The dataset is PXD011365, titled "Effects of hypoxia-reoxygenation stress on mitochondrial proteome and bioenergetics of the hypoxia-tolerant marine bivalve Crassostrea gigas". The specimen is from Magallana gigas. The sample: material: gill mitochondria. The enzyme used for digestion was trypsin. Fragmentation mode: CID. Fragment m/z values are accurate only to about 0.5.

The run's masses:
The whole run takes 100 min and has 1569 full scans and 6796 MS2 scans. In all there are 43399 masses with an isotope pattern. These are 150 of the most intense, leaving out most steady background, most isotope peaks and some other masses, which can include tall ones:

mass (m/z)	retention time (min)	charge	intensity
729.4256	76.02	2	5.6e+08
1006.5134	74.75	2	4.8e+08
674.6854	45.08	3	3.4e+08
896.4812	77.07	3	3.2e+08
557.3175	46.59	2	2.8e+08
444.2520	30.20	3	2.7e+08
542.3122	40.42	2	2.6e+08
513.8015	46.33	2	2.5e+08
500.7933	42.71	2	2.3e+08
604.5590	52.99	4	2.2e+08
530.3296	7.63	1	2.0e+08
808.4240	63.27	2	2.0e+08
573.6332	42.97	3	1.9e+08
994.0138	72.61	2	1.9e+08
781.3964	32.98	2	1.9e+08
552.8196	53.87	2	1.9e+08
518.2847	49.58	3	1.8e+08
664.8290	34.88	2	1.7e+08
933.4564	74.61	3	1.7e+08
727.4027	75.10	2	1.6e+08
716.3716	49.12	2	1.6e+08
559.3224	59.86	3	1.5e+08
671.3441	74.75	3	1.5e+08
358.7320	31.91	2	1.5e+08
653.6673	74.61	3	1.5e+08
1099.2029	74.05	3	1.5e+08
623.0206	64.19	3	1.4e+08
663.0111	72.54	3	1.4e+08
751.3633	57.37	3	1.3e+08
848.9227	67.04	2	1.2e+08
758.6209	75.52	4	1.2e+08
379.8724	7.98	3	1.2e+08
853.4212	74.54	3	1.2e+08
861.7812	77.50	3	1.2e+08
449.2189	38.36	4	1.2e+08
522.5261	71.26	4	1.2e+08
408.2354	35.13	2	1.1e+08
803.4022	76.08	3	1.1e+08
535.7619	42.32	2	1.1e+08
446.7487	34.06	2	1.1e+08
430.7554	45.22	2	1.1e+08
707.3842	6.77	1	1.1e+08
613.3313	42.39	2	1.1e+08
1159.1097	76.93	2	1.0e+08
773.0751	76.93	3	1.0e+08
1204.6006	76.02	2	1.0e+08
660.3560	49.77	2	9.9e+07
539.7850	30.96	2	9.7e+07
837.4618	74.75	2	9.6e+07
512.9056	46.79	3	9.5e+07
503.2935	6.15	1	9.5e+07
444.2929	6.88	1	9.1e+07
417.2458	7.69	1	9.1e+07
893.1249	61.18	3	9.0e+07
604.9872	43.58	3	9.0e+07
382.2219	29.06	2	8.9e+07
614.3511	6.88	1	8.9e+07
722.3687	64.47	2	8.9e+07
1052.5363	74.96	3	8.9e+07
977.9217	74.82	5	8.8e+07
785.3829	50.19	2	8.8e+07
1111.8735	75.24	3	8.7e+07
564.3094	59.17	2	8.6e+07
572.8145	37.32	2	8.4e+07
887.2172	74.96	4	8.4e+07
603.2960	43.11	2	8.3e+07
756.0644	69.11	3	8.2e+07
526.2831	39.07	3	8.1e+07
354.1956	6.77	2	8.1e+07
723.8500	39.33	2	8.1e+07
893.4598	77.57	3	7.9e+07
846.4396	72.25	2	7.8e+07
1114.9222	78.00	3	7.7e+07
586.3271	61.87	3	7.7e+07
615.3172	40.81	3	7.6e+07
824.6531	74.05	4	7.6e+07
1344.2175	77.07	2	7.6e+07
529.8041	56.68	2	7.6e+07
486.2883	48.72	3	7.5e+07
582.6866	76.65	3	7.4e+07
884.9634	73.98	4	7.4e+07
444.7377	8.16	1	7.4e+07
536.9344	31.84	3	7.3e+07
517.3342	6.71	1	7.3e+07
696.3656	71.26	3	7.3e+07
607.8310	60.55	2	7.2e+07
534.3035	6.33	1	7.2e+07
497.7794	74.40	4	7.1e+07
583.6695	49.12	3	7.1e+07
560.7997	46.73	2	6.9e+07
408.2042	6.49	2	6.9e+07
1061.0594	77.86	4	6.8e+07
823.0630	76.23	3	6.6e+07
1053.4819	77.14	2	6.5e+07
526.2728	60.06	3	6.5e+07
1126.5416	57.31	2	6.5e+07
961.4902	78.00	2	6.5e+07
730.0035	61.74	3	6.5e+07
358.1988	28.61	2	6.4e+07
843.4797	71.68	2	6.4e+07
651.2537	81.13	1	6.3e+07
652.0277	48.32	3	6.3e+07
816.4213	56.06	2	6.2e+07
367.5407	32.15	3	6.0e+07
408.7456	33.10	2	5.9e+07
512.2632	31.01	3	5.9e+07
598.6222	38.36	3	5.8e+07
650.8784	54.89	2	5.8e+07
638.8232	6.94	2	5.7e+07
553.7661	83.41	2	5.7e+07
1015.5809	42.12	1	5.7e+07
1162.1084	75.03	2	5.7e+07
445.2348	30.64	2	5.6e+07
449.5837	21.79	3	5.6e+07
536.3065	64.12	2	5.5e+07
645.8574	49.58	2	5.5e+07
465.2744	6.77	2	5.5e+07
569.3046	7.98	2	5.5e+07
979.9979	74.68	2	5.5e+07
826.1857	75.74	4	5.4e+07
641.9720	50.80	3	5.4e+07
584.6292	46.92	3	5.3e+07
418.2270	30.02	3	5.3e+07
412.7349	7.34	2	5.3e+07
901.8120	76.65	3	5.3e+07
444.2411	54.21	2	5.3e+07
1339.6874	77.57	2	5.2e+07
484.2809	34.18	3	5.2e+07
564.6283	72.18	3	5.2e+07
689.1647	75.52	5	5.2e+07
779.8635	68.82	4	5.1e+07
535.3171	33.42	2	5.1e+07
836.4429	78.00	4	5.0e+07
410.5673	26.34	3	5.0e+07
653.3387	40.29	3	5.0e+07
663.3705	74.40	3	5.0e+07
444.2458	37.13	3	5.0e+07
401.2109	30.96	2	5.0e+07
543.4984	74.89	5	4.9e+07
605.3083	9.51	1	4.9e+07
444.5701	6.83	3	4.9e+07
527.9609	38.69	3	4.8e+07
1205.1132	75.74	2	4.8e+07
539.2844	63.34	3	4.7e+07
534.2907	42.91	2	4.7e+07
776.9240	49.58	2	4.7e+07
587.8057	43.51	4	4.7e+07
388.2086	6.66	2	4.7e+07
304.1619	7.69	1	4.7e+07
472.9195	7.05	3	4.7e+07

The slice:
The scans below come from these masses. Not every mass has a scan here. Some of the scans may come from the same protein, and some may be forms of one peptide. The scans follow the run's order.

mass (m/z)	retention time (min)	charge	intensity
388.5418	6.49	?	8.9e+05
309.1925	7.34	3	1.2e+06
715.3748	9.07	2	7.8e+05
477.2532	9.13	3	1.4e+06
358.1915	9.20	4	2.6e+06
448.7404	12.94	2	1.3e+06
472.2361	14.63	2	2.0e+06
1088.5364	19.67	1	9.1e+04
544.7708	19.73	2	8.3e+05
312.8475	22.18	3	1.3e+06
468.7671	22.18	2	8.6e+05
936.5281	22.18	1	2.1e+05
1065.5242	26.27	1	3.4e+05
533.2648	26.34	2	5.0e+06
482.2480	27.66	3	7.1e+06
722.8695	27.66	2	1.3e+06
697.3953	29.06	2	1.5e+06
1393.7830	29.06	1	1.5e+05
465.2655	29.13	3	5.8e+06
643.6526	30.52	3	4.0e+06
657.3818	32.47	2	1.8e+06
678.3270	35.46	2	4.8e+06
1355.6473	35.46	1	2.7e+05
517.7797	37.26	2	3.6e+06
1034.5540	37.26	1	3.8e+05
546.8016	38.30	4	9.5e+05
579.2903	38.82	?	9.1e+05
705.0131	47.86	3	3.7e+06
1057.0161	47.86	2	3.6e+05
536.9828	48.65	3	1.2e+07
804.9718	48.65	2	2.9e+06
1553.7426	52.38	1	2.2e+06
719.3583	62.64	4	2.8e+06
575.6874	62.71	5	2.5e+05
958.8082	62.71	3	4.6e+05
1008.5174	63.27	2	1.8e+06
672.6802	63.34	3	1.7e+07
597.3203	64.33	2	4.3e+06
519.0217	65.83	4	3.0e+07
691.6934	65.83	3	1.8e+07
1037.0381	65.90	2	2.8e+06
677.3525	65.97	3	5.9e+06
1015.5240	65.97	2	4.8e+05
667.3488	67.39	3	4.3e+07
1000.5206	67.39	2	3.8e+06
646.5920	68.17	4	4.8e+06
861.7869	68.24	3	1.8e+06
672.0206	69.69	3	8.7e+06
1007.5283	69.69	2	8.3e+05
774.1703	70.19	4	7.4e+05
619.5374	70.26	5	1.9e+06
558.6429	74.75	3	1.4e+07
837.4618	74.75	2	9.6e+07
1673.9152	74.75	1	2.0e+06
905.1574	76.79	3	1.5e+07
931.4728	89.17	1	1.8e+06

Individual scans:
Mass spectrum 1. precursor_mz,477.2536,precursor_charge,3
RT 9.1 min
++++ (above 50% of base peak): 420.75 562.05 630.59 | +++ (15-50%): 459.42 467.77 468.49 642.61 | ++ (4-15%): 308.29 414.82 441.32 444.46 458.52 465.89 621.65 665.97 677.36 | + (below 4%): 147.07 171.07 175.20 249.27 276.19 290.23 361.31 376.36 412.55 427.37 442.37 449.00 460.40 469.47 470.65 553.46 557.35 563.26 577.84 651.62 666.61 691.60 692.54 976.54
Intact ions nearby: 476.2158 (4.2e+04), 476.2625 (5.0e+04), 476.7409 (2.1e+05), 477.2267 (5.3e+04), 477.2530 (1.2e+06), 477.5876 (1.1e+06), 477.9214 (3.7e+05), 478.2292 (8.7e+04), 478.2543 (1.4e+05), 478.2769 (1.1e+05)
What each peak is: 276.19 is y2, 562.05 is y9^2+, 630.59 is y10^2+, 420.75 is y10^3+, 665.97 is y11^2+, 444.46 is y11^3+, 171.07 is b2, 308.29 is b3, 642.61 is b11^2+, 414.82 is y10-H2O^3+, 290.23 is b3-H2O, 621.65 is y10-H2O^2+ or y10-NH3^2+
Suggested sequence: VAHPSYRETLEK [99%]
From: 4-hydroxybutyrate coenzyme A transferase (CGI_10010890, K1QUX6, Magallana gigas)

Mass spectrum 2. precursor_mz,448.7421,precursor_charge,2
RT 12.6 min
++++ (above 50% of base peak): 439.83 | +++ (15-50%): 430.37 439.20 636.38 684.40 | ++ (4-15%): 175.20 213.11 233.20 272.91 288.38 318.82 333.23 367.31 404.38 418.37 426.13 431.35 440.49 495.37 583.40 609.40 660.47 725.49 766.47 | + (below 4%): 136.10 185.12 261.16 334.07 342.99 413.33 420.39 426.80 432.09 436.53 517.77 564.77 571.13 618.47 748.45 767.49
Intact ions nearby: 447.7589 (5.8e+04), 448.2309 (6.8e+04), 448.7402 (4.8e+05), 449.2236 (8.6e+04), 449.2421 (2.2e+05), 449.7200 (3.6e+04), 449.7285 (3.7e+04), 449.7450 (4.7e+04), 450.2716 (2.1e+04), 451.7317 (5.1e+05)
What each peak is: 420.39 is y4, 583.40 is y5, 684.40 is y6, 213.11 is b2, 185.12 is a2, 439.83 is precursor-H2O^2+, 136.10 is imm Y
Suggested sequence: VLTYGSEK [80%]
From: a variant or close relative of Uncharacterized protein (A0A8W8M1D6, Magallana gigas), if the peptide is right

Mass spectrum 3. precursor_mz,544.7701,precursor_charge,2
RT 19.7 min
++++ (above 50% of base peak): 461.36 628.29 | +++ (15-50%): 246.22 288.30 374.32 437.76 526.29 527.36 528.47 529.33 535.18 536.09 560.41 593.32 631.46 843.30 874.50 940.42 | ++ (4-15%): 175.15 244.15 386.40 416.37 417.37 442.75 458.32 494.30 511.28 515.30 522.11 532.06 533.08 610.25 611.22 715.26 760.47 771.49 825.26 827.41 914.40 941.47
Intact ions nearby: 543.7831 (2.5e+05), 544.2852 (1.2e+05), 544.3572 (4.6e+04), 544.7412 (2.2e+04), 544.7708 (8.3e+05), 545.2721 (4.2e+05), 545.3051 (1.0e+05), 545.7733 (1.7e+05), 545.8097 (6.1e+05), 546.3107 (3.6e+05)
What each peak is: 175.15 is y1, 246.22 is y2, 374.32 is y3, 461.36 is y4, 560.41 is y5, 631.46 is y6, 760.47 is y7, 874.50 is y8, 437.76 is y8^2+, 458.32 is b4, 529.33 is b5, 628.29 is b6, 715.26 is b7, 914.40 is b9, 511.28 is b5-H2O, 610.25 is b6-H2O, 536.09 is precursor-H2O^2+
Suggested sequence: DVNEAVSQAR [99%]
From: Aldehyde dehydrogenase domain-containing protein (A0A8W8MEV5, Magallana gigas)

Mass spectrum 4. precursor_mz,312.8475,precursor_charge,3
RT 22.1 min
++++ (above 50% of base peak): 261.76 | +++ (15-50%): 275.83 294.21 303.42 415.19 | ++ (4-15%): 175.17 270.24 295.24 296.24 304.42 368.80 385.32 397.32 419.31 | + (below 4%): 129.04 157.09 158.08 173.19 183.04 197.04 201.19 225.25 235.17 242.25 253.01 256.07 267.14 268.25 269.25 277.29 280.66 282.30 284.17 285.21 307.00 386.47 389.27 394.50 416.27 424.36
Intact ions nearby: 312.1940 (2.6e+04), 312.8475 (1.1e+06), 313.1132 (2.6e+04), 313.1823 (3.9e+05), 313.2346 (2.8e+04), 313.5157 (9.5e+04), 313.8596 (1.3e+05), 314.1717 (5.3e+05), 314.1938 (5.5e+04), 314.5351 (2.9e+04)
What each peak is: 175.17 is y1, 261.76 is y4^2+, 368.80 is y6^2+, 419.31 is y7^2+, 201.19 is b2, 415.19 is b4, 173.19 is a2, 416.27 is b4 M+1
Suggested sequence: VTVDPHLR [98%]
From: Aldehyde dehydrogenase domain-containing protein (A0A8W8MEV5, Magallana gigas)

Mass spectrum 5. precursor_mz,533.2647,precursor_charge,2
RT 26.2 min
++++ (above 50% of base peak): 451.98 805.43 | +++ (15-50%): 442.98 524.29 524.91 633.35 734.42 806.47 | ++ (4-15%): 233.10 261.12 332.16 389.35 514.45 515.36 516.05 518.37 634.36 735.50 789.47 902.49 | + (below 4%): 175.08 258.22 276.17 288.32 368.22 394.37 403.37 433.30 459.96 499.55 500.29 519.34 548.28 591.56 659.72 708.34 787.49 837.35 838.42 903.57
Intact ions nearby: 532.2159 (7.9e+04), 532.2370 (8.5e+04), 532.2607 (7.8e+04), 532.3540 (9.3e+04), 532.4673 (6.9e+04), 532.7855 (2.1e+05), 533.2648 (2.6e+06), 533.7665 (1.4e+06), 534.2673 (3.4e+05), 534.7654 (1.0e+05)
What each peak is: 175.08 is y1, 288.32 is y2, 389.35 is y3, 518.37 is y4, 633.35 is y5, 734.42 is y6, 805.43 is y7, 403.37 is y7^2+, 902.49 is y8, 451.98 is y8^2+, 261.12 is b2, 332.16 is b3, 433.30 is b4, 548.28 is b5, 500.29 is y4-H2O, 787.49 is y7-H2O, 394.37 is y7-H2O^2+, 442.98 is y8-H2O^2+, 233.10 is a2, 524.29 is precursor-H2O^2+, 519.34 is y4 M+1, 634.36 is y5 M+1, 735.50 is y6 M+1, 806.47 is y7 M+1, 903.57 is y8 M+1
Suggested sequence: YPATDETLR [99%]
From: Aldehyde dehydrogenase domain-containing protein (A0A8W8MEV5, Magallana gigas)

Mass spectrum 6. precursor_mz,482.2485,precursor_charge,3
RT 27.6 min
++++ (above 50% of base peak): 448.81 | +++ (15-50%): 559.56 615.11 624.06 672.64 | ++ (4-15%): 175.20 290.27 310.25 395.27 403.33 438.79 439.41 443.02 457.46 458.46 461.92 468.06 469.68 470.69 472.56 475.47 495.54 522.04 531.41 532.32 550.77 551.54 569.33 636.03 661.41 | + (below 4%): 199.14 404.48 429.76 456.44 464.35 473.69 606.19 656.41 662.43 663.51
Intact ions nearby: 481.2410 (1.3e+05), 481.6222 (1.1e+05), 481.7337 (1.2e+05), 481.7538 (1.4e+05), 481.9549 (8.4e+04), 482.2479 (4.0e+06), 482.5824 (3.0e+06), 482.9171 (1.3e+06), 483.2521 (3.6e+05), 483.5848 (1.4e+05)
What each peak is: 175.20 is y1, 290.27 is y2, 403.33 is y3, 532.32 is y4, 661.41 is y5, 395.27 is y6^2+, 438.79 is y7^2+, 495.54 is y8^2+, 559.56 is y9^2+, 624.06 is y10^2+, 672.64 is y11^2+, 199.14 is b2, 569.33 is b5, 656.41 is b6, 457.46 is b8^2+, 636.03 is b11^2+, 615.11 is y10-H2O^2+, 310.25 is b3-H2O, 404.48 is y3 M+1, 662.43 is y5 M+1
Suggested sequence: TPEQISKEELDR [99%]
From: Mitochondrial-processing peptidase subunit alpha (CGI_10011428, K1PQM1, Magallana gigas)

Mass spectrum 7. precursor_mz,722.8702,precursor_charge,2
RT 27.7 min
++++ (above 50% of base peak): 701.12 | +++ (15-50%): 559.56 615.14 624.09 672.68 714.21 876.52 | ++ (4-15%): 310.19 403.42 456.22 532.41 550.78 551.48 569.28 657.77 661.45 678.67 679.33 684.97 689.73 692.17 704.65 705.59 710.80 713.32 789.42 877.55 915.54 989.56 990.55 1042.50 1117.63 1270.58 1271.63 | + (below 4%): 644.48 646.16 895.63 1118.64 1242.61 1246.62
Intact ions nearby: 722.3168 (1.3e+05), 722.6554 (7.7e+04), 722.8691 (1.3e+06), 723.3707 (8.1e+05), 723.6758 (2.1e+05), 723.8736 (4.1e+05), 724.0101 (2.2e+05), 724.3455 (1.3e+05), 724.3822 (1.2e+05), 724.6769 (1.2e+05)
The same neutral mass as scan 6, at another charge and at about the same time. Recurring here: that scan's b5, y3, y4, y5, y9^2+, y10^2+ and y11^2+.
What each peak is: 403.42 is y3, 532.41 is y4, 661.45 is y5, 789.42 is y6, 876.52 is y7, 989.56 is y8, 1117.63 is y9, 559.56 is y9^2+, 1246.62 is y10, 624.09 is y10^2+, 672.68 is y11^2+, 456.22 is b4, 569.28 is b5, 1042.50 is b9, 1270.58 is b11, 644.48 is y5-NH3, 615.14 is y10-H2O^2+, 310.19 is b3-H2O, 895.63 is b8-H2O, 1242.61 is a11, 550.78 is y9-H2O^2+ or y9-NH3^2+, 714.21 is precursor-H2O^2+, 877.55 is y7 M+1, 990.55 is y8 M+1, 1118.64 is y9 M+1, 1271.63 is b11 M+1
Suggested sequence: TPEQISKEELDR [99%]
From: Mitochondrial-processing peptidase subunit alpha (CGI_10011428, K1PQM1, Magallana gigas)

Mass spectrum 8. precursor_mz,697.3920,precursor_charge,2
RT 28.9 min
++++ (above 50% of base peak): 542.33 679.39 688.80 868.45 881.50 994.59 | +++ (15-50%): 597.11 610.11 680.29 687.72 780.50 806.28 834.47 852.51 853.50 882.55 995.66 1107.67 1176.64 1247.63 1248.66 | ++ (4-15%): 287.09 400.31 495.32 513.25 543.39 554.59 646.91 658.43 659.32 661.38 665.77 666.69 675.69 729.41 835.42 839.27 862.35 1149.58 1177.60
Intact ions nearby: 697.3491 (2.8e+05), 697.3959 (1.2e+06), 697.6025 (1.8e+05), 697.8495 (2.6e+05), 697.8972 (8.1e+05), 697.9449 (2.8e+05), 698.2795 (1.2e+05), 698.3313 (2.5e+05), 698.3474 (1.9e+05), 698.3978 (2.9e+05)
What each peak is: 542.33 is y5, 679.39 is y6, 780.50 is y7, 881.50 is y8, 994.59 is y9, 1107.67 is y10, 554.59 is y10^2+, 646.91 is y12^2+, 287.09 is b3, 400.31 is b4, 513.25 is b5, 852.51 is b8, 1176.64 is b11, 1247.63 is b12, 661.38 is y6-H2O, 495.32 is b5-H2O, 834.47 is b8-H2O, 688.80 is precursor-H2O^2+, 543.39 is y5 M+1, 680.29 is y6 M+1, 853.50 is b8 M+1, 882.55 is y8 M+1, 995.66 is y9 M+1, 1177.60 is b11 M+1, 1248.66 is b12 M+1
Suggested sequence: TGQLLTTHPNIAK [99%]
From: Aldehyde dehydrogenase domain-containing protein (A0A8W8MEV5, Magallana gigas)

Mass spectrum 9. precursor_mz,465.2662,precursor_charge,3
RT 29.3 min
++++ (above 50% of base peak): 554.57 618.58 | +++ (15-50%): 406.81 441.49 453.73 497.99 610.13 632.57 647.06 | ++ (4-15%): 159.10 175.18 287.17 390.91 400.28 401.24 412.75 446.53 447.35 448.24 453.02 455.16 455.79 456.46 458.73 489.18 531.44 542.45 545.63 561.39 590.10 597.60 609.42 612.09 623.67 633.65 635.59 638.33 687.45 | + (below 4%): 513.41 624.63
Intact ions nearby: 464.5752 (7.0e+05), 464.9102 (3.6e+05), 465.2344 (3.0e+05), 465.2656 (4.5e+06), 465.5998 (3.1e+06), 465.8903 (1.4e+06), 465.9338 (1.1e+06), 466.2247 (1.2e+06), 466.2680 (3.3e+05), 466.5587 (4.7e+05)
Same neutral mass as scan 8, in a different charge state and at about the same time. The peaks in common include that scan's b3, b4, b5, y5, y10^2+ and y12^2+.
What each peak is: 542.45 is y5, 390.91 is y7^2+, 441.49 is y8^2+, 497.99 is y9^2+, 554.57 is y10^2+, 618.58 is y11^2+, 412.75 is y11^3+, 647.06 is y12^2+, 159.10 is b2, 287.17 is b3, 400.28 is b4, 513.41 is b5, 609.42 is y11-H2O^2+
Suggested sequence: TGQLLTTHPNIAK [99%]
From: Aldehyde dehydrogenase domain-containing protein (A0A8W8MEV5, Magallana gigas)

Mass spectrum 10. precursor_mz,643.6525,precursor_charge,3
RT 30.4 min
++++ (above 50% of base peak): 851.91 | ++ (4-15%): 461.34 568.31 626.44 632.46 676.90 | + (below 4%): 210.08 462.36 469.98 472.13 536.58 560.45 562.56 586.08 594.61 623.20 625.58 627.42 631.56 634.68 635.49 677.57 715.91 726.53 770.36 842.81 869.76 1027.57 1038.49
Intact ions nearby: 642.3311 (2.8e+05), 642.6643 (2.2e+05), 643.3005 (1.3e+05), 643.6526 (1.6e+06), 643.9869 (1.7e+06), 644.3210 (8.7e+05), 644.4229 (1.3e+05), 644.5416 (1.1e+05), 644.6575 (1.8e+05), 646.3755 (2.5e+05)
Relative to scan 3, the neutral mass is about 840.41 Da heavier. The peaks in common include scan 3's y4, y5 and y6.
What each peak is: 461.34 is y4, 560.45 is y5, 631.56 is y6, 851.91 is y16^2+, 568.31 is y16^3+, 462.36 is y4 M+1
Suggested sequence: QVPSSGERDVNEAVSQAR [90%]
From: Aldehyde dehydrogenase domain-containing protein (A0A8W8MEV5, Magallana gigas)

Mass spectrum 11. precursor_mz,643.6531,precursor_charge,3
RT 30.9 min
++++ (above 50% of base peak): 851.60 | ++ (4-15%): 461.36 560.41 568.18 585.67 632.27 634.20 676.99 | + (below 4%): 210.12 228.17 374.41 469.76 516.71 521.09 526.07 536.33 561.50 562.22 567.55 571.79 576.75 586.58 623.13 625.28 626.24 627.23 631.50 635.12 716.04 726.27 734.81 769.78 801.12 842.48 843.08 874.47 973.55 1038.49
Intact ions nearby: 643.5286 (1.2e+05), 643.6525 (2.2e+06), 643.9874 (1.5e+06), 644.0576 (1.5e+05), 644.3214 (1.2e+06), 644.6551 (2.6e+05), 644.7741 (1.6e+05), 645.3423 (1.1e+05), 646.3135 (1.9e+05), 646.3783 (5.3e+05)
Same precursor as scan 10. Recurring here: that scan's y4, y5, y6, y16^2+ and y16^3+.
What each peak is: 461.36 is y4, 560.41 is y5, 631.50 is y6, 716.04 is y13^2+, 851.60 is y16^2+, 568.18 is y16^3+, 585.67 is b11^2+, 561.50 is y5 M+1
Suggested sequence: QVPSSGERDVNEAVSQAR [99%]
From: Aldehyde dehydrogenase domain-containing protein (A0A8W8MEV5, Magallana gigas)

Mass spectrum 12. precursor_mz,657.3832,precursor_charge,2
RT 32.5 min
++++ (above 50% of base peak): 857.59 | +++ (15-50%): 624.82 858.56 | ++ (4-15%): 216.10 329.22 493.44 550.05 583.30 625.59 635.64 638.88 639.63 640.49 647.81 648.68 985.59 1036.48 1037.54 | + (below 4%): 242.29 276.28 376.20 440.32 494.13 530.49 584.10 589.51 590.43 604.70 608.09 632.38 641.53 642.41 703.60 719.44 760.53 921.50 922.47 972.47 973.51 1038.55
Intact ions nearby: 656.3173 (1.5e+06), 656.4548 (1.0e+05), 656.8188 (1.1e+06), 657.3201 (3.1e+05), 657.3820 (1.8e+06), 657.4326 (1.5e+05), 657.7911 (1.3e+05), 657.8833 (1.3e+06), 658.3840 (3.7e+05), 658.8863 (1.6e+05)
What each peak is: 632.38 is y6, 760.53 is y8, 857.59 is y9, 985.59 is y10, 493.44 is y10^2+, 550.05 is y11^2+, 216.10 is b2, 329.22 is b3, 440.32 is b4-NH3, 648.68 is precursor-H2O^2+, 858.56 is y9 M+1
Suggested sequence: TNLKPGAGVVTTR [99%]
From: 4-hydroxybutyrate coenzyme A transferase (CGI_10010890, K1QUX6, Magallana gigas)

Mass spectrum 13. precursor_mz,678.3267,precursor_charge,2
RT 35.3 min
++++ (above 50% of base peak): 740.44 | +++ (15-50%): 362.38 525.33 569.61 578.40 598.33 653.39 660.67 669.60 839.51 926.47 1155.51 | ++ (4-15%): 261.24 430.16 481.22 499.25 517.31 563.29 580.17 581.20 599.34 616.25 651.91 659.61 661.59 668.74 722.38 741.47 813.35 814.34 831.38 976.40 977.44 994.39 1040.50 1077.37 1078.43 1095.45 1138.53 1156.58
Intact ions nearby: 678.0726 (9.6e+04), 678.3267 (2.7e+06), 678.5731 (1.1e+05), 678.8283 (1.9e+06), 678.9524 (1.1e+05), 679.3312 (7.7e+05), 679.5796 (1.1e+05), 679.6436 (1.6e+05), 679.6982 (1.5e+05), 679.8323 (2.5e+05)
What each peak is: 261.24 is y3, 362.38 is y4, 525.33 is y5, 653.39 is y6, 740.44 is y7, 839.51 is y8, 926.47 is y9, 1040.50 is y10, 1155.51 is y11, 578.40 is y11^2+, 430.16 is b4, 517.31 is b5, 616.25 is b6, 831.38 is b8, 994.39 is b9, 1095.45 is b10, 722.38 is y7-H2O, 1138.53 is y11-NH3, 499.25 is b5-H2O, 598.33 is b6-H2O, 813.35 is b8-H2O, 814.34 is b8-NH3, 976.40 is b9-H2O, 669.60 is precursor-H2O^2+, 741.47 is y7 M+1, 1156.58 is y11 M+1
Suggested sequence: SIDNSVSQYTGGK [99%]
From: Mitochondrial-processing peptidase subunit alpha (CGI_10011428, K1PQM1, Magallana gigas)

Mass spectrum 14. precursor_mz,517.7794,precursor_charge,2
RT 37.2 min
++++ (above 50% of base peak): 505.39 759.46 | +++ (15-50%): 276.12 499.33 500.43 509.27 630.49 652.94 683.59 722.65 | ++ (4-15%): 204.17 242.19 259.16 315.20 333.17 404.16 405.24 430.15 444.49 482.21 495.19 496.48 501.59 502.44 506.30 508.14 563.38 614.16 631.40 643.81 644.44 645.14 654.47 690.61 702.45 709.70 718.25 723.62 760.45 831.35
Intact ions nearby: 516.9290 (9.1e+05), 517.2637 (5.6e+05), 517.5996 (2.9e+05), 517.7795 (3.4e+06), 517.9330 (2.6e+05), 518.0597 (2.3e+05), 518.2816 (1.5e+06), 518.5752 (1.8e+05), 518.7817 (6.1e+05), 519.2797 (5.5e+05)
What each peak is: 204.17 is y2, 333.17 is y3, 404.16 is y4, 630.49 is y6, 759.46 is y7, 444.49 is y8^2+, 276.12 is b2, 405.24 is b3, 631.40 is b5, 702.45 is b6, 831.35 is b7, 315.20 is y3-H2O, 259.16 is b2-NH3, 509.27 is precursor-H2O^2+, 760.45 is y7 M+1
Suggested sequence: FQEILAEGK [99%]
From: Mitochondrial-processing peptidase subunit alpha (CGI_10011428, K1PQM1, Magallana gigas)

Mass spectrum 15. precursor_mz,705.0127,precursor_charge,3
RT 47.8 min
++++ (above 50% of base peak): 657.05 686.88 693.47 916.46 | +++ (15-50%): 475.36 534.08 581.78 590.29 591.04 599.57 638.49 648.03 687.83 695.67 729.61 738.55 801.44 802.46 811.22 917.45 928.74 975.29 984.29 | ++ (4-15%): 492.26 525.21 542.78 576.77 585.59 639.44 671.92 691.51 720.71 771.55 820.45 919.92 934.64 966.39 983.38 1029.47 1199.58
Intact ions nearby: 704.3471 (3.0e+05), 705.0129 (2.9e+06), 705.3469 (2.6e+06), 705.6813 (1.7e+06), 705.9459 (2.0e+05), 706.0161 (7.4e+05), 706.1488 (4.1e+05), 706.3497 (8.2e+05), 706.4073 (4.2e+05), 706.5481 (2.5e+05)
What each peak is: 475.36 is y4, 638.49 is y5, 801.44 is y6, 916.46 is y7, 1029.47 is y8, 671.92 is y11^2+, 928.74 is y16^2+, 771.55 is b8, 983.38 is b10, 492.26 is b10^2+, 542.78 is b11^2+, 599.57 is b12^2+, 657.05 is b13^2+, 738.55 is b14^2+, 934.64 is b17^2+, 984.29 is b18^2+, 691.51 is y12-H2O^2+, 966.39 is b10-NH3, 590.29 is b12-H2O^2+, 648.03 is b13-H2O^2+, 639.44 is y5 M+1, 802.46 is y6 M+1, 917.45 is y7 M+1
Suggested sequence: SGLGRENGPDTLDYYTQVK [99%]
From: Aldehyde dehydrogenase domain-containing protein (A0A8W8MEV5, Magallana gigas)

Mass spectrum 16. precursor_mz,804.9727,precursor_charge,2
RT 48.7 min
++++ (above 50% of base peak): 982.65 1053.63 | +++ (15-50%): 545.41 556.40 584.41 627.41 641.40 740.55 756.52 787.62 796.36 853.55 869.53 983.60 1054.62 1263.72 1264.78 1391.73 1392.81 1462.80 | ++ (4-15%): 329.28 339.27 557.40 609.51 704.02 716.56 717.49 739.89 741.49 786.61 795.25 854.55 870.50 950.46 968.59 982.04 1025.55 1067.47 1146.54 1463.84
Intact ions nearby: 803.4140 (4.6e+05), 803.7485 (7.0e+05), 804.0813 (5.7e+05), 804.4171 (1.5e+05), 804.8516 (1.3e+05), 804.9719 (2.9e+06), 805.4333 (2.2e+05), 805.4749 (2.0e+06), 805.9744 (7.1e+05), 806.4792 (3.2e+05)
What each peak is: 556.40 is y5, 627.41 is y6, 756.52 is y7, 869.53 is y8, 968.59 is y9, 641.40 is b5, 740.55 is b6, 853.55 is b7, 982.65 is b8, 1053.63 is b9, 1263.72 is b11, 1391.73 is b12, 1462.80 is b13, 329.28 is y3-NH3, 609.51 is y6-H2O, 557.40 is y5 M+1, 741.49 is b6 M+1, 854.55 is b7 M+1, 870.50 is y8 M+1, 983.60 is b8 M+1, 1054.62 is b9 M+1, 1264.78 is b11 M+1, 1392.81 is b12 M+1, 1463.84 is b13 M+1
Suggested sequence: LREIEVIEAPIQAK [99%]
From: 4-hydroxybutyrate coenzyme A transferase (CGI_10010890, K1QUX6, Magallana gigas)

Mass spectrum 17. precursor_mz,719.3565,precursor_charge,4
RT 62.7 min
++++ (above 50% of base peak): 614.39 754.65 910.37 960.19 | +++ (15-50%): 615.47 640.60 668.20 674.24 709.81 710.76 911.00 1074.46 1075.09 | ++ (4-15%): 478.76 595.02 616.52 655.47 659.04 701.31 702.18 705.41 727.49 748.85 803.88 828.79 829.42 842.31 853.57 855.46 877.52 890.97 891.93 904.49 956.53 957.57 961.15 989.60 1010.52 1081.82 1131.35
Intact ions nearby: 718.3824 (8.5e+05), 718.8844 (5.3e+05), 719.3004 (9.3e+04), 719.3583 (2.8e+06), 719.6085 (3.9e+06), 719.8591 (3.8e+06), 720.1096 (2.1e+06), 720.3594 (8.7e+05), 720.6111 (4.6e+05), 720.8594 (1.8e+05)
What each peak is: 614.39 is y6, 727.49 is y7, 855.46 is y8, 956.53 is y9, 478.76 is y9^2+, 828.79 is b15^2+, 960.19 is b17^2+, 640.60 is b17^3+, 1010.52 is b18^2+, 674.24 is b18^3+, 1074.46 is b19^2+, 1131.35 is b20^2+, 754.65 is b20^3+, 853.57 is b23^3+, 910.37 is b16^2+ or b25^3+, 615.47 is y6 M+1, 957.57 is y9 M+1
Suggested sequence: ILKDMEHSMNADVDGYVTQLPAEGLK [90%]
From: sphinganine-1-phosphate aldolase (A0A8W8JTJ1, Magallana gigas)

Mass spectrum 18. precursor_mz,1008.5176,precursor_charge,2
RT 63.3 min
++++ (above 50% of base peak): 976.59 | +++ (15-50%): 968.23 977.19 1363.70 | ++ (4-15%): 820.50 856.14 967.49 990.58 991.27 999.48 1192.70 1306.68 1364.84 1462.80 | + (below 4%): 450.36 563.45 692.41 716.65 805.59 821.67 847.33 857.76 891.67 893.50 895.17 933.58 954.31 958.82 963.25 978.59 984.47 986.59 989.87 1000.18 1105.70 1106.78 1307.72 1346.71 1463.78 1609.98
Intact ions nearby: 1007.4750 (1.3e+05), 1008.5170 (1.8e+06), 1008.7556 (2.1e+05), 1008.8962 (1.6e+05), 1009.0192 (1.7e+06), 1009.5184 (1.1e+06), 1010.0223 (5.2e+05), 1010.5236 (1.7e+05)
What each peak is: 450.36 is y3, 563.45 is y4, 820.50 is y6, 933.58 is y7, 1105.70 is y9, 1192.70 is y10, 1363.70 is y12, 1462.80 is y13, 1609.98 is y14, 856.14 is y15^2+, 891.67 is y16^2+, 986.59 is y8-H2O, 1346.71 is y12-NH3, 893.50 is b9-H2O, 999.48 is precursor-H2O^2+, 821.67 is y6 M+1, 1106.78 is y9 M+1, 1364.84 is y12 M+1, 1463.78 is y13 M+1
Suggested sequence: M(+15.99)SATFVGNSTAIQELFKR [99%]
From: Tubulin beta chain (CGI_10012330, K1R7V7, Magallana gigas)

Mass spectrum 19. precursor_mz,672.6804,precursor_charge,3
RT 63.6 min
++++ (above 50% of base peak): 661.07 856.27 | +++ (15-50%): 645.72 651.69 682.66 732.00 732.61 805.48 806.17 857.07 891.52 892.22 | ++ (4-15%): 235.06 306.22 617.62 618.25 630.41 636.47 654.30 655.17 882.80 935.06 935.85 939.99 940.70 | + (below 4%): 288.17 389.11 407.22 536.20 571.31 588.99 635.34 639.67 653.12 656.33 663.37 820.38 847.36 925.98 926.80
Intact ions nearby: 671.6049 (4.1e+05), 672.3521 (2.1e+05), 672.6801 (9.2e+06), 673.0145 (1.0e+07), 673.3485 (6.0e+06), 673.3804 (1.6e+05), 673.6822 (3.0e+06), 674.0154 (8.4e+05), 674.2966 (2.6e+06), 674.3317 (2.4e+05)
The same neutral mass as scan 18, at another charge and at about the same time. Recurring here: that scan's y6, y15^2+ and y16^2+.
What each peak is: 820.38 is y6, 682.66 is y12^2+, 732.00 is y13^2+, 805.48 is y14^2+, 856.27 is y15^2+, 891.52 is y16^2+, 935.06 is y17^2+, 235.06 is b2, 306.22 is b3, 407.22 is b4, 288.17 is b3-H2O, 389.11 is b4-H2O, 536.20 is b5-H2O, 635.34 is b6-H2O
Suggested sequence: M(+15.99)SATFVGNSTAIQELFKR [90%]
From: Tubulin beta chain (CGI_10012330, K1R7V7, Magallana gigas)

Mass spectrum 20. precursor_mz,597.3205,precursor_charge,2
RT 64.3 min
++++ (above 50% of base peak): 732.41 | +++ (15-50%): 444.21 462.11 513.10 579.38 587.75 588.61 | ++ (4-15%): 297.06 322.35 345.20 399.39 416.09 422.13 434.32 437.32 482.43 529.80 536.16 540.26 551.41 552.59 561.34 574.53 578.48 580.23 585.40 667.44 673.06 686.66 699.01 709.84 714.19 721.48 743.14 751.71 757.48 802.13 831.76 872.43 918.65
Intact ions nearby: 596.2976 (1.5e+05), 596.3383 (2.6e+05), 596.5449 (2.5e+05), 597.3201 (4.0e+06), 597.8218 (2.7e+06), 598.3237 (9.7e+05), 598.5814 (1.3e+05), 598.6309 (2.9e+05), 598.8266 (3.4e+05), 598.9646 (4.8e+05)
What each peak is: 322.35 is y2, 437.32 is y3, 536.16 is y4, 732.41 is y6, 918.65 is y8, 462.11 is b5, 757.48 is b8, 872.43 is b9, 345.20 is b4-H2O, 444.21 is b5-H2O, 434.32 is a5
Suggested sequence: AGFSVPVVDFR [99%]
From: sphinganine-1-phosphate aldolase (A0A8W8JTJ1, Magallana gigas)

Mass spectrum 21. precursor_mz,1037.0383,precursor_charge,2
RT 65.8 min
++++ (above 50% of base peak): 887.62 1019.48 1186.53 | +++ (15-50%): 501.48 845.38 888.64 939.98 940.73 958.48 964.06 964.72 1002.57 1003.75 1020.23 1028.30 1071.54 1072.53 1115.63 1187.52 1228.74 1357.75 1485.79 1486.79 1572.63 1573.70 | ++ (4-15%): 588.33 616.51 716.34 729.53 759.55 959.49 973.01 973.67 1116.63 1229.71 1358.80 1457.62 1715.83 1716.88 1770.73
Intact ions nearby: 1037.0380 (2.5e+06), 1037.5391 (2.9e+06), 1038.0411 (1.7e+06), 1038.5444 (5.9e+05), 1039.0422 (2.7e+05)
What each peak is: 501.48 is y4, 616.51 is y5, 729.53 is y6, 887.62 is y8, 1002.57 is y9, 1115.63 is y10, 1228.74 is y11, 1357.75 is y12, 1485.79 is y14, 1715.83 is y16, 939.98 is y17^2+, 588.33 is b5, 716.34 is b7, 845.38 is b8, 958.48 is b9, 1071.54 is b10, 1186.53 is b11, 1457.62 is b14, 1572.63 is b15, 1770.73 is b17, 964.06 is b18^2+, 1028.30 is precursor-H2O^2+, 888.64 is y8 M+1, 959.49 is b9 M+1, 1003.75 is y9 M+1, 1072.53 is b10 M+1, 1116.63 is y10 M+1, 1187.52 is b11 M+1, 1229.71 is y11 M+1, 1358.80 is y12 M+1, 1486.79 is y14 M+1, 1573.70 is b15 M+1, 1716.88 is y16 M+1
Suggested sequence: GHYTEGAELIDSALDVVRK [99%]
From: a variant or close relative of Tubulin beta chain (CGI_10012330, K1R7V7, Magallana gigas)

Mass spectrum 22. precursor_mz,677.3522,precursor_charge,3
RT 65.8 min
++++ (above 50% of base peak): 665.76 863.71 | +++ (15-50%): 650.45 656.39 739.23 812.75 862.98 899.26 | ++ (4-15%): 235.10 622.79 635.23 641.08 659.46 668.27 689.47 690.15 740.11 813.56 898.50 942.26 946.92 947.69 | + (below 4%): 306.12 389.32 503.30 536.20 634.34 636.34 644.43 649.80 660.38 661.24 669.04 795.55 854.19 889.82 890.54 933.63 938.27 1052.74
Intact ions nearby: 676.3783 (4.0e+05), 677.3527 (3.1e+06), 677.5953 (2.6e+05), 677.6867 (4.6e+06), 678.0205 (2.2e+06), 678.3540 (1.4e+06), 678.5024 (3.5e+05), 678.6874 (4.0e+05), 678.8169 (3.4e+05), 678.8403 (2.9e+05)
What each peak is: 933.63 is y7, 689.47 is y12^2+, 739.23 is y13^2+, 812.75 is y14^2+, 862.98 is y15^2+, 898.50 is y16^2+, 942.26 is y17^2+, 235.10 is b2, 306.12 is b3, 635.23 is b6-H2O, 636.34 is b6-H2O M+1
Suggested sequence: M(+15.99)SATFVGNTTAIQELFKR [90%]
From: a variant or close relative of Tubulin beta chain (CGI_10012330, K1R7V7, Magallana gigas)

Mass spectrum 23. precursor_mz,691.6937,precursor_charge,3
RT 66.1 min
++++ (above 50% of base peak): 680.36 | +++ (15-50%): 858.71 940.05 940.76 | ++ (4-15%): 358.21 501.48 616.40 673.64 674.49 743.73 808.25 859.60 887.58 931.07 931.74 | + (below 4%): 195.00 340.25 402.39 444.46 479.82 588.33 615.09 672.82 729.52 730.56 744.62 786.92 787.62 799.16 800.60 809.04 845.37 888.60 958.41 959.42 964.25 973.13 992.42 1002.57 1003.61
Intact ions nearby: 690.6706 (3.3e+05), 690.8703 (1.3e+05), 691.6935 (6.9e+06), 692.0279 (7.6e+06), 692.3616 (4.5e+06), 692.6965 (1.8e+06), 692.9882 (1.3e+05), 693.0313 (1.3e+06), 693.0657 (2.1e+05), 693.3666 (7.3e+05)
Same neutral mass as scan 21, at another charge and at about the same time. Shared peaks include that scan's b9, b18^2+, y4, y5, y6, y8, y9 and y17^2+.
What each peak is: 501.48 is y4, 616.40 is y5, 729.52 is y6, 887.58 is y8, 444.46 is y8^2+, 1002.57 is y9, 743.73 is y14^2+, 808.25 is y15^2+, 858.71 is y16^2+, 940.05 is y17^2+, 358.21 is b3, 588.33 is b5, 845.37 is b8, 958.41 is b9, 964.25 is b18^2+, 931.07 is y17-H2O^2+, 340.25 is b3-H2O, 730.56 is y6 M+1, 888.60 is y8 M+1, 959.42 is b9 M+1, 1003.61 is y9 M+1
Suggested sequence: GHYTEGAELIDSALDVVRK [99%]
From: a variant or close relative of Tubulin beta chain (CGI_10012330, K1R7V7, Magallana gigas)

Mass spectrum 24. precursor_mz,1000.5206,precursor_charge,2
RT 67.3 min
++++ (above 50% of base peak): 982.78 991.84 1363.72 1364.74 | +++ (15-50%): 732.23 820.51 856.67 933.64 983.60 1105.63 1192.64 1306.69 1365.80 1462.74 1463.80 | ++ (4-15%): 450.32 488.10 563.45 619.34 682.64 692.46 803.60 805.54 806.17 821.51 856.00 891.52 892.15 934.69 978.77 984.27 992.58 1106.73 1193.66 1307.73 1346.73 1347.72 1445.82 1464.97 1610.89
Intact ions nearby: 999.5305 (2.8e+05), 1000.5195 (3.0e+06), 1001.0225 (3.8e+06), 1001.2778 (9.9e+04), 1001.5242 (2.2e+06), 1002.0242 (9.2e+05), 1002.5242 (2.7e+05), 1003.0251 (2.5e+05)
Relative to scan 19, this peptide measures about 15.99 Da lighter. Recurring here: scan 19's y6, y12^2+, y13^2+, y14^2+, y15^2+ and y16^2+.
What each peak is: 450.32 is y3, 563.45 is y4, 692.46 is y5, 820.51 is y6, 933.64 is y7, 1105.63 is y9, 1192.64 is y10, 1306.69 is y11, 1363.72 is y12, 682.64 is y12^2+, 1462.74 is y13, 732.23 is y13^2+, 805.54 is y14^2+, 856.00 is y15^2+, 891.52 is y16^2+, 803.60 is y6-NH3, 1346.73 is y12-NH3, 1445.82 is y13-NH3, 619.34 is b6-H2O, 991.84 is precursor-H2O^2+, 821.51 is y6 M+1, 934.69 is y7 M+1, 1106.73 is y9 M+1, 1193.66 is y10 M+1, 1307.73 is y11 M+1, 1347.72 is y12-NH3 M+1, 1364.74 is y12 M+1, 1463.80 is y13 M+1
Suggested sequence: MSATFVGNSTAIQELFKR [99%]
From: Tubulin beta chain (CGI_10012330, K1R7V7, Magallana gigas)

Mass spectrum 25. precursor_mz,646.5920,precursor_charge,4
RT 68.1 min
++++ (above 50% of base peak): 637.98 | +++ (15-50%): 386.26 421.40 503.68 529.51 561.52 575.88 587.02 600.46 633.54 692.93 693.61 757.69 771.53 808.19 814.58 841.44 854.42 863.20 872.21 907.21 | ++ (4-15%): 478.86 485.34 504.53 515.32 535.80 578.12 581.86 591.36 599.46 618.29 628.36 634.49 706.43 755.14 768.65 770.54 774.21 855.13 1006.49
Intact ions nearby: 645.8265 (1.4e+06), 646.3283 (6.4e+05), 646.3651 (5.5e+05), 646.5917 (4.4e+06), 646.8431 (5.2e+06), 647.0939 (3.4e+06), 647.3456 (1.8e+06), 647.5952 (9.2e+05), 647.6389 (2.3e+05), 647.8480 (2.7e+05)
What each peak is: 561.52 is y4, 771.53 is y6, 478.86 is y8^2+, 529.51 is y9^2+, 587.02 is y10^2+, 692.93 is y12^2+, 757.69 is y13^2+, 808.19 is y14^2+, 872.21 is y15^2+, 770.54 is b6, 841.44 is b7, 421.40 is b7^2+, 485.34 is b8^2+, 535.80 is b9^2+, 600.46 is b10^2+, 706.43 is b12^2+, 814.58 is b14^2+, 907.21 is b16^2+, 755.14 is b13-H2O^2+
Suggested sequence: ERLEELAQTEVLDTGKPIWEAR [90%]
From: Aldehyde dehydrogenase domain-containing protein (A0A8W8MEV5, Magallana gigas)

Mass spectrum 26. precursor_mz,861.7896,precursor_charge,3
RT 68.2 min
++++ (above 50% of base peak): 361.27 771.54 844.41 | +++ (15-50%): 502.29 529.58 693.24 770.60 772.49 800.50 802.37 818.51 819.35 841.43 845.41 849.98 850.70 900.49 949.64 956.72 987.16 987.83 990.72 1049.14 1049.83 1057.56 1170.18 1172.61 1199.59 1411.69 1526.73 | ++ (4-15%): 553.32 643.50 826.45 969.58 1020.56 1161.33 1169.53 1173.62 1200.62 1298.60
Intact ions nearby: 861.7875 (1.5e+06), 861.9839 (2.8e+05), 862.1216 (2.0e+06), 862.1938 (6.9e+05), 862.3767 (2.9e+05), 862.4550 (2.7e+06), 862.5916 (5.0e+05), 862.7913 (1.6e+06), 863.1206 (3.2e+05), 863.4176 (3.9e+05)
The same neutral mass as scan 25, at another charge and at about the same time. The peaks in common include that scan's b6, b7, y6, y9^2+ and y12^2+.
What each peak is: 771.54 is y6, 956.72 is y8, 1057.56 is y9, 529.58 is y9^2+, 1172.61 is y10, 643.50 is y11^2+, 693.24 is y12^2+, 770.60 is b6, 841.43 is b7, 969.58 is b8, 1199.59 is b10, 1298.60 is b11, 1411.69 is b12, 1526.73 is b13, 1169.53 is b20^2+, 772.49 is y6 M+1, 1173.62 is y10 M+1, 1200.62 is b10 M+1
Suggested sequence: ERLEELAQTEVLDTGKPIWEAR [90%]
From: Aldehyde dehydrogenase domain-containing protein (A0A8W8MEV5, Magallana gigas)

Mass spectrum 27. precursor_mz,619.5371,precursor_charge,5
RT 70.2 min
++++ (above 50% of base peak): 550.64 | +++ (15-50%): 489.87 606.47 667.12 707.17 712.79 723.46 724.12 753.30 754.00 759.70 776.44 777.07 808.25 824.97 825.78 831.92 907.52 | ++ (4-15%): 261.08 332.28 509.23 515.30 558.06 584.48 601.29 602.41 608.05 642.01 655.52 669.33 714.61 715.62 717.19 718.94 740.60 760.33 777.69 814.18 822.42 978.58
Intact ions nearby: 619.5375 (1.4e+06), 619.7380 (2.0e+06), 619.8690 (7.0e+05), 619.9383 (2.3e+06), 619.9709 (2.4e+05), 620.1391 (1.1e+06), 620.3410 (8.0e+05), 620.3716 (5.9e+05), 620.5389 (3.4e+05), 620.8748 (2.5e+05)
What each peak is: 776.44 is y13^2+, 824.97 is y14^2+, 550.64 is y14^3+, 669.33 is y17^3+, 740.60 is y19^3+, 584.48 is b6, 655.52 is b7, 667.12 is b13^2+, 723.46 is b14^2+, 515.30 is b15^3+, 822.42 is b22^3+, 718.94 is y12-H2O^2+, 714.61 is b14-H2O^2+, 759.70 is y20^3+ or y7
Suggested sequence: TKPSVAAYGTLDKLPPYEKFQEILAEGK [90%]
From: Mitochondrial-processing peptidase subunit alpha (CGI_10011428, K1PQM1, Magallana gigas)

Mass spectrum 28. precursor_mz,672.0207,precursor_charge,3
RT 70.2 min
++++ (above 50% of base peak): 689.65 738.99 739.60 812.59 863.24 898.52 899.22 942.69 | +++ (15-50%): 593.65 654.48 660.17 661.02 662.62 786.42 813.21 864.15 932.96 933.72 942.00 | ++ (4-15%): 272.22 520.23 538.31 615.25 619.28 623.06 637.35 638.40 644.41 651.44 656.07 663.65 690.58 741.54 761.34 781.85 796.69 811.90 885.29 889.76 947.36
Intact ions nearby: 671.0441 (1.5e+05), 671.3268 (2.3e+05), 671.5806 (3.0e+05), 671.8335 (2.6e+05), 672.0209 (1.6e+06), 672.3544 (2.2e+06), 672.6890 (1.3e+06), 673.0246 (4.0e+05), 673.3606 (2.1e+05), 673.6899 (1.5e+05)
Against scan 22, the neutral mass is about 15.99 Da lighter. Shared peaks include scan 22's y12^2+, y13^2+, y14^2+, y15^2+, y16^2+ and y17^2+.
What each peak is: 689.65 is y12^2+, 738.99 is y13^2+, 812.59 is y14^2+, 863.24 is y15^2+, 898.52 is y16^2+, 942.00 is y17^2+, 538.31 is b5, 637.35 is b6, 932.96 is y17-H2O^2+, 272.22 is b3-H2O, 520.23 is b5-H2O, 619.28 is b6-H2O, 933.72 is y7 or y17-NH3^2+
Suggested sequence: MSATFVGNTTAIQELFKR [90%]
From: a variant or close relative of Tubulin beta chain (CGI_10012330, K1R7V7, Magallana gigas)

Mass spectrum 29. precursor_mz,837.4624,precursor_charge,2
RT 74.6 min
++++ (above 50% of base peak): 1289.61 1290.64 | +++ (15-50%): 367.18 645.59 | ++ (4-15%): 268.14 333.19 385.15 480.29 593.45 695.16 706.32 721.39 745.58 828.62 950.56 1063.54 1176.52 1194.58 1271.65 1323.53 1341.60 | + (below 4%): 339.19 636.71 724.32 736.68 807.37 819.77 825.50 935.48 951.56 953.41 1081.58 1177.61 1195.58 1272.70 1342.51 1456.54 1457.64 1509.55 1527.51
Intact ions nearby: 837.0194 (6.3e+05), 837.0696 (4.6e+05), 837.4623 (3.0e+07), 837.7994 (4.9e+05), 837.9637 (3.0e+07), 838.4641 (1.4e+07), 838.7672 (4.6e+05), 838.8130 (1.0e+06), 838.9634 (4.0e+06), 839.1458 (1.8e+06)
What each peak is: 333.19 is y3, 480.29 is y4, 721.39 is y6, 950.56 is y8, 1289.61 is y11, 645.59 is y11^2+, 695.16 is y12^2+, 745.58 is y13^2+, 385.15 is b4, 724.32 is b7, 825.50 is b8, 953.41 is b9, 1081.58 is b10, 1194.58 is b11, 1341.60 is b12, 1456.54 is b13, 1271.65 is y11-H2O, 268.14 is b3-H2O, 367.18 is b4-H2O, 706.32 is b7-H2O, 807.37 is b8-H2O, 935.48 is b9-H2O, 1176.52 is b11-H2O, 828.62 is precursor-H2O^2+, 951.56 is y8 M+1, 1195.58 is b11 M+1, 1290.64 is y11 M+1, 1342.51 is b12 M+1, 1457.64 is b13 M+1
Suggested sequence: ALTVPELTQQIFDAK [99%]
From: a variant or close relative of Tubulin beta chain (CGI_10012330, K1R7V7, Magallana gigas)

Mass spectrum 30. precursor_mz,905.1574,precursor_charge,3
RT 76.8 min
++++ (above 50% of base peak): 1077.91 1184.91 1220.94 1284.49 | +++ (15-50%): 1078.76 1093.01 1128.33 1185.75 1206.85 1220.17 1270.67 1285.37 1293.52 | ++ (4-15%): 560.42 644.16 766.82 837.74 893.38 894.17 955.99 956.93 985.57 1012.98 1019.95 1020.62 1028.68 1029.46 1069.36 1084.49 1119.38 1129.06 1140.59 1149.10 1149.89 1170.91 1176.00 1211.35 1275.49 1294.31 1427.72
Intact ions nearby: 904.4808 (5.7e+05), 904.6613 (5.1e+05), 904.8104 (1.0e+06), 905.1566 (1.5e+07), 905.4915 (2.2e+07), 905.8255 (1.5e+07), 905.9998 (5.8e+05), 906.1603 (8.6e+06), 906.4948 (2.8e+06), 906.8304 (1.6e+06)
What each peak is: 1093.01 is y20^2+, 1206.85 is y22^2+, 1270.67 is y24^2+, 985.57 is b10, 956.93 is b19^2+, 1077.91 is b21^2+, 1069.36 is b21-H2O^2+
Suggested sequence: TAAGKVLEKSQTVVQDVASNQSNLPK as its M+1 isotope [50%]
From: Chaperone activity of bc1 complex-like, mitochondrial (CGI_10013295, K1Q3G8, Magallana gigas), if the peptide is right

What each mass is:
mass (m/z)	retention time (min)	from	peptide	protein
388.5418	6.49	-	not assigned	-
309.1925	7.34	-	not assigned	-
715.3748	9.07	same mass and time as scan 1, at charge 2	VAHPSYRETLEK	4-hydroxybutyrate coenzyme A transferase (K1QUX6)
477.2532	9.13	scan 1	VAHPSYRETLEK	4-hydroxybutyrate coenzyme A transferase (K1QUX6)
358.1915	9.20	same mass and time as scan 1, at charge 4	VAHPSYRETLEK	4-hydroxybutyrate coenzyme A transferase (K1QUX6)
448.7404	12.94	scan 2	VLTYGSEK (uncertain)	a variant or close relative of Uncharacterized protein (A0A8W8M1D6), if the peptide is right
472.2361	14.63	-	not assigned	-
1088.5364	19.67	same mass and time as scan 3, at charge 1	DVNEAVSQAR	Aldehyde dehydrogenase domain-containing protein (A0A8W8MEV5)
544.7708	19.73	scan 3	DVNEAVSQAR	Aldehyde dehydrogenase domain-containing protein (A0A8W8MEV5)
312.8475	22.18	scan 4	VTVDPHLR	Aldehyde dehydrogenase domain-containing protein (A0A8W8MEV5)
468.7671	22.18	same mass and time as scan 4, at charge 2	VTVDPHLR	Aldehyde dehydrogenase domain-containing protein (A0A8W8MEV5)
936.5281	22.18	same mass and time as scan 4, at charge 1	VTVDPHLR	Aldehyde dehydrogenase domain-containing protein (A0A8W8MEV5)
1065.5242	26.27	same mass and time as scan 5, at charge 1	YPATDETLR	Aldehyde dehydrogenase domain-containing protein (A0A8W8MEV5)
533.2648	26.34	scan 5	YPATDETLR	Aldehyde dehydrogenase domain-containing protein (A0A8W8MEV5)
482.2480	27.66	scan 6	TPEQISKEELDR	Mitochondrial-processing peptidase subunit alpha (K1PQM1)
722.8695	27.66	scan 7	TPEQISKEELDR	Mitochondrial-processing peptidase subunit alpha (K1PQM1)
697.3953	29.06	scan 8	TGQLLTTHPNIAK	Aldehyde dehydrogenase domain-containing protein (A0A8W8MEV5)
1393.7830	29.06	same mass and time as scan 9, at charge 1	TGQLLTTHPNIAK	Aldehyde dehydrogenase domain-containing protein (A0A8W8MEV5)
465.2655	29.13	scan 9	TGQLLTTHPNIAK	Aldehyde dehydrogenase domain-containing protein (A0A8W8MEV5)
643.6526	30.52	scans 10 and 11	QVPSSGERDVNEAVSQAR	Aldehyde dehydrogenase domain-containing protein (A0A8W8MEV5)
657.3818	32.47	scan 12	TNLKPGAGVVTTR	4-hydroxybutyrate coenzyme A transferase (K1QUX6)
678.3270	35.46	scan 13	SIDNSVSQYTGGK	Mitochondrial-processing peptidase subunit alpha (K1PQM1)
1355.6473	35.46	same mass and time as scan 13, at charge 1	SIDNSVSQYTGGK	Mitochondrial-processing peptidase subunit alpha (K1PQM1)
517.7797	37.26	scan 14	FQEILAEGK	Mitochondrial-processing peptidase subunit alpha (K1PQM1)
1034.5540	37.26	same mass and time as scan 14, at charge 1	FQEILAEGK	Mitochondrial-processing peptidase subunit alpha (K1PQM1)
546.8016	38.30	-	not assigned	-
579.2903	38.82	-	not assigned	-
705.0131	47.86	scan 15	SGLGRENGPDTLDYYTQVK	Aldehyde dehydrogenase domain-containing protein (A0A8W8MEV5)
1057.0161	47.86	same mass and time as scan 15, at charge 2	SGLGRENGPDTLDYYTQVK	Aldehyde dehydrogenase domain-containing protein (A0A8W8MEV5)
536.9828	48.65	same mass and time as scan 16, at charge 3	LREIEVIEAPIQAK	4-hydroxybutyrate coenzyme A transferase (K1QUX6)
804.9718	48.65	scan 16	LREIEVIEAPIQAK	4-hydroxybutyrate coenzyme A transferase (K1QUX6)
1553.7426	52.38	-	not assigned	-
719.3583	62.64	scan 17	ILKDMEHSMNADVDGYVTQLPAEGLK	sphinganine-1-phosphate aldolase (A0A8W8JTJ1)
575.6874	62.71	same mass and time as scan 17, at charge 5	ILKDMEHSMNADVDGYVTQLPAEGLK	sphinganine-1-phosphate aldolase (A0A8W8JTJ1)
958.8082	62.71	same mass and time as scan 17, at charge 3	ILKDMEHSMNADVDGYVTQLPAEGLK	sphinganine-1-phosphate aldolase (A0A8W8JTJ1)
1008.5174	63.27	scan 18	M(+15.99)SATFVGNSTAIQELFKR	Tubulin beta chain (K1R7V7)
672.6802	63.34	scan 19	M(+15.99)SATFVGNSTAIQELFKR	Tubulin beta chain (K1R7V7)
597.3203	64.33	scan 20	AGFSVPVVDFR	sphinganine-1-phosphate aldolase (A0A8W8JTJ1)
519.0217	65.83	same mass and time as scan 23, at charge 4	GHYTEGAELIDSALDVVRK	a variant or close relative of Tubulin beta chain (K1R7V7)
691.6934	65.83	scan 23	GHYTEGAELIDSALDVVRK	a variant or close relative of Tubulin beta chain (K1R7V7)
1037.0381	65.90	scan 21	GHYTEGAELIDSALDVVRK	a variant or close relative of Tubulin beta chain (K1R7V7)
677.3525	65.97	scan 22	M(+15.99)SATFVGNTTAIQELFKR	a variant or close relative of Tubulin beta chain (K1R7V7)
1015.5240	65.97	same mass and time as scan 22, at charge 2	M(+15.99)SATFVGNTTAIQELFKR	a variant or close relative of Tubulin beta chain (K1R7V7)
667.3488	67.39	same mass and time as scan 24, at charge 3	MSATFVGNSTAIQELFKR	Tubulin beta chain (K1R7V7)
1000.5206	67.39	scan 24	MSATFVGNSTAIQELFKR	Tubulin beta chain (K1R7V7)
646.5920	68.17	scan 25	ERLEELAQTEVLDTGKPIWEAR	Aldehyde dehydrogenase domain-containing protein (A0A8W8MEV5)
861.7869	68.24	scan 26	ERLEELAQTEVLDTGKPIWEAR	Aldehyde dehydrogenase domain-containing protein (A0A8W8MEV5)
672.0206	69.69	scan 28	MSATFVGNTTAIQELFKR	a variant or close relative of Tubulin beta chain (K1R7V7)
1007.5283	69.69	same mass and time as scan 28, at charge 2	MSATFVGNTTAIQELFKR	a variant or close relative of Tubulin beta chain (K1R7V7)
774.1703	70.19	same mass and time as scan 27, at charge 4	TKPSVAAYGTLDKLPPYEKFQEILAEGK	Mitochondrial-processing peptidase subunit alpha (K1PQM1)
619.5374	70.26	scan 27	TKPSVAAYGTLDKLPPYEKFQEILAEGK	Mitochondrial-processing peptidase subunit alpha (K1PQM1)
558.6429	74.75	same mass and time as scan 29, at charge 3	ALTVPELTQQIFDAK	a variant or close relative of Tubulin beta chain (K1R7V7)
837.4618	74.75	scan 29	ALTVPELTQQIFDAK	a variant or close relative of Tubulin beta chain (K1R7V7)
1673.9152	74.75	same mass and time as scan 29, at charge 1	ALTVPELTQQIFDAK	a variant or close relative of Tubulin beta chain (K1R7V7)
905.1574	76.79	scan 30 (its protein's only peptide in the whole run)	TAAGKVLEKSQTVVQDVASNQSNLPK as its M+1 isotope (uncertain)	Chaperone activity of bc1 complex-like, mitochondrial (K1Q3G8), if the peptide is right (rests on one peptide)
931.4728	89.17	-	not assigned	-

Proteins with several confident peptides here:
- Scans 1, 12 and 16: 3 peptides of 4-hydroxybutyrate coenzyme A transferase (CGI_10010890, K1QUX6, Magallana gigas). These scans cover residues 84-97, 414-426 and 456-467 of its 479 residues.
- Scans 3, 4, 5, 8, 9, 10, 11, 15, 25 and 26: 7 peptides of Aldehyde dehydrogenase domain-containing protein (A0A8W8MEV5, Magallana gigas). These scans cover residues 81-107, 134-155, 263-275, 408-415 and 509-527 of its 540 residues.
- Scans 6, 7, 13, 14 and 27: 4 peptides of Mitochondrial-processing peptidase subunit alpha (CGI_10011428, K1PQM1, Magallana gigas). These scans cover residues 283-295, 413-424 and 485-512 of its 525 residues.
- Scans 17 and 20: 2 peptides of sphinganine-1-phosphate aldolase (A0A8W8JTJ1, Magallana gigas). These scans cover residues 89-114 and 323-333 of its 561 residues.
- Scans 18, 19, 21, 22, 23, 24, 28 and 29: 4 peptides of Tubulin beta chain (CGI_10012330, K1R7V7, Magallana gigas) or of its close relatives.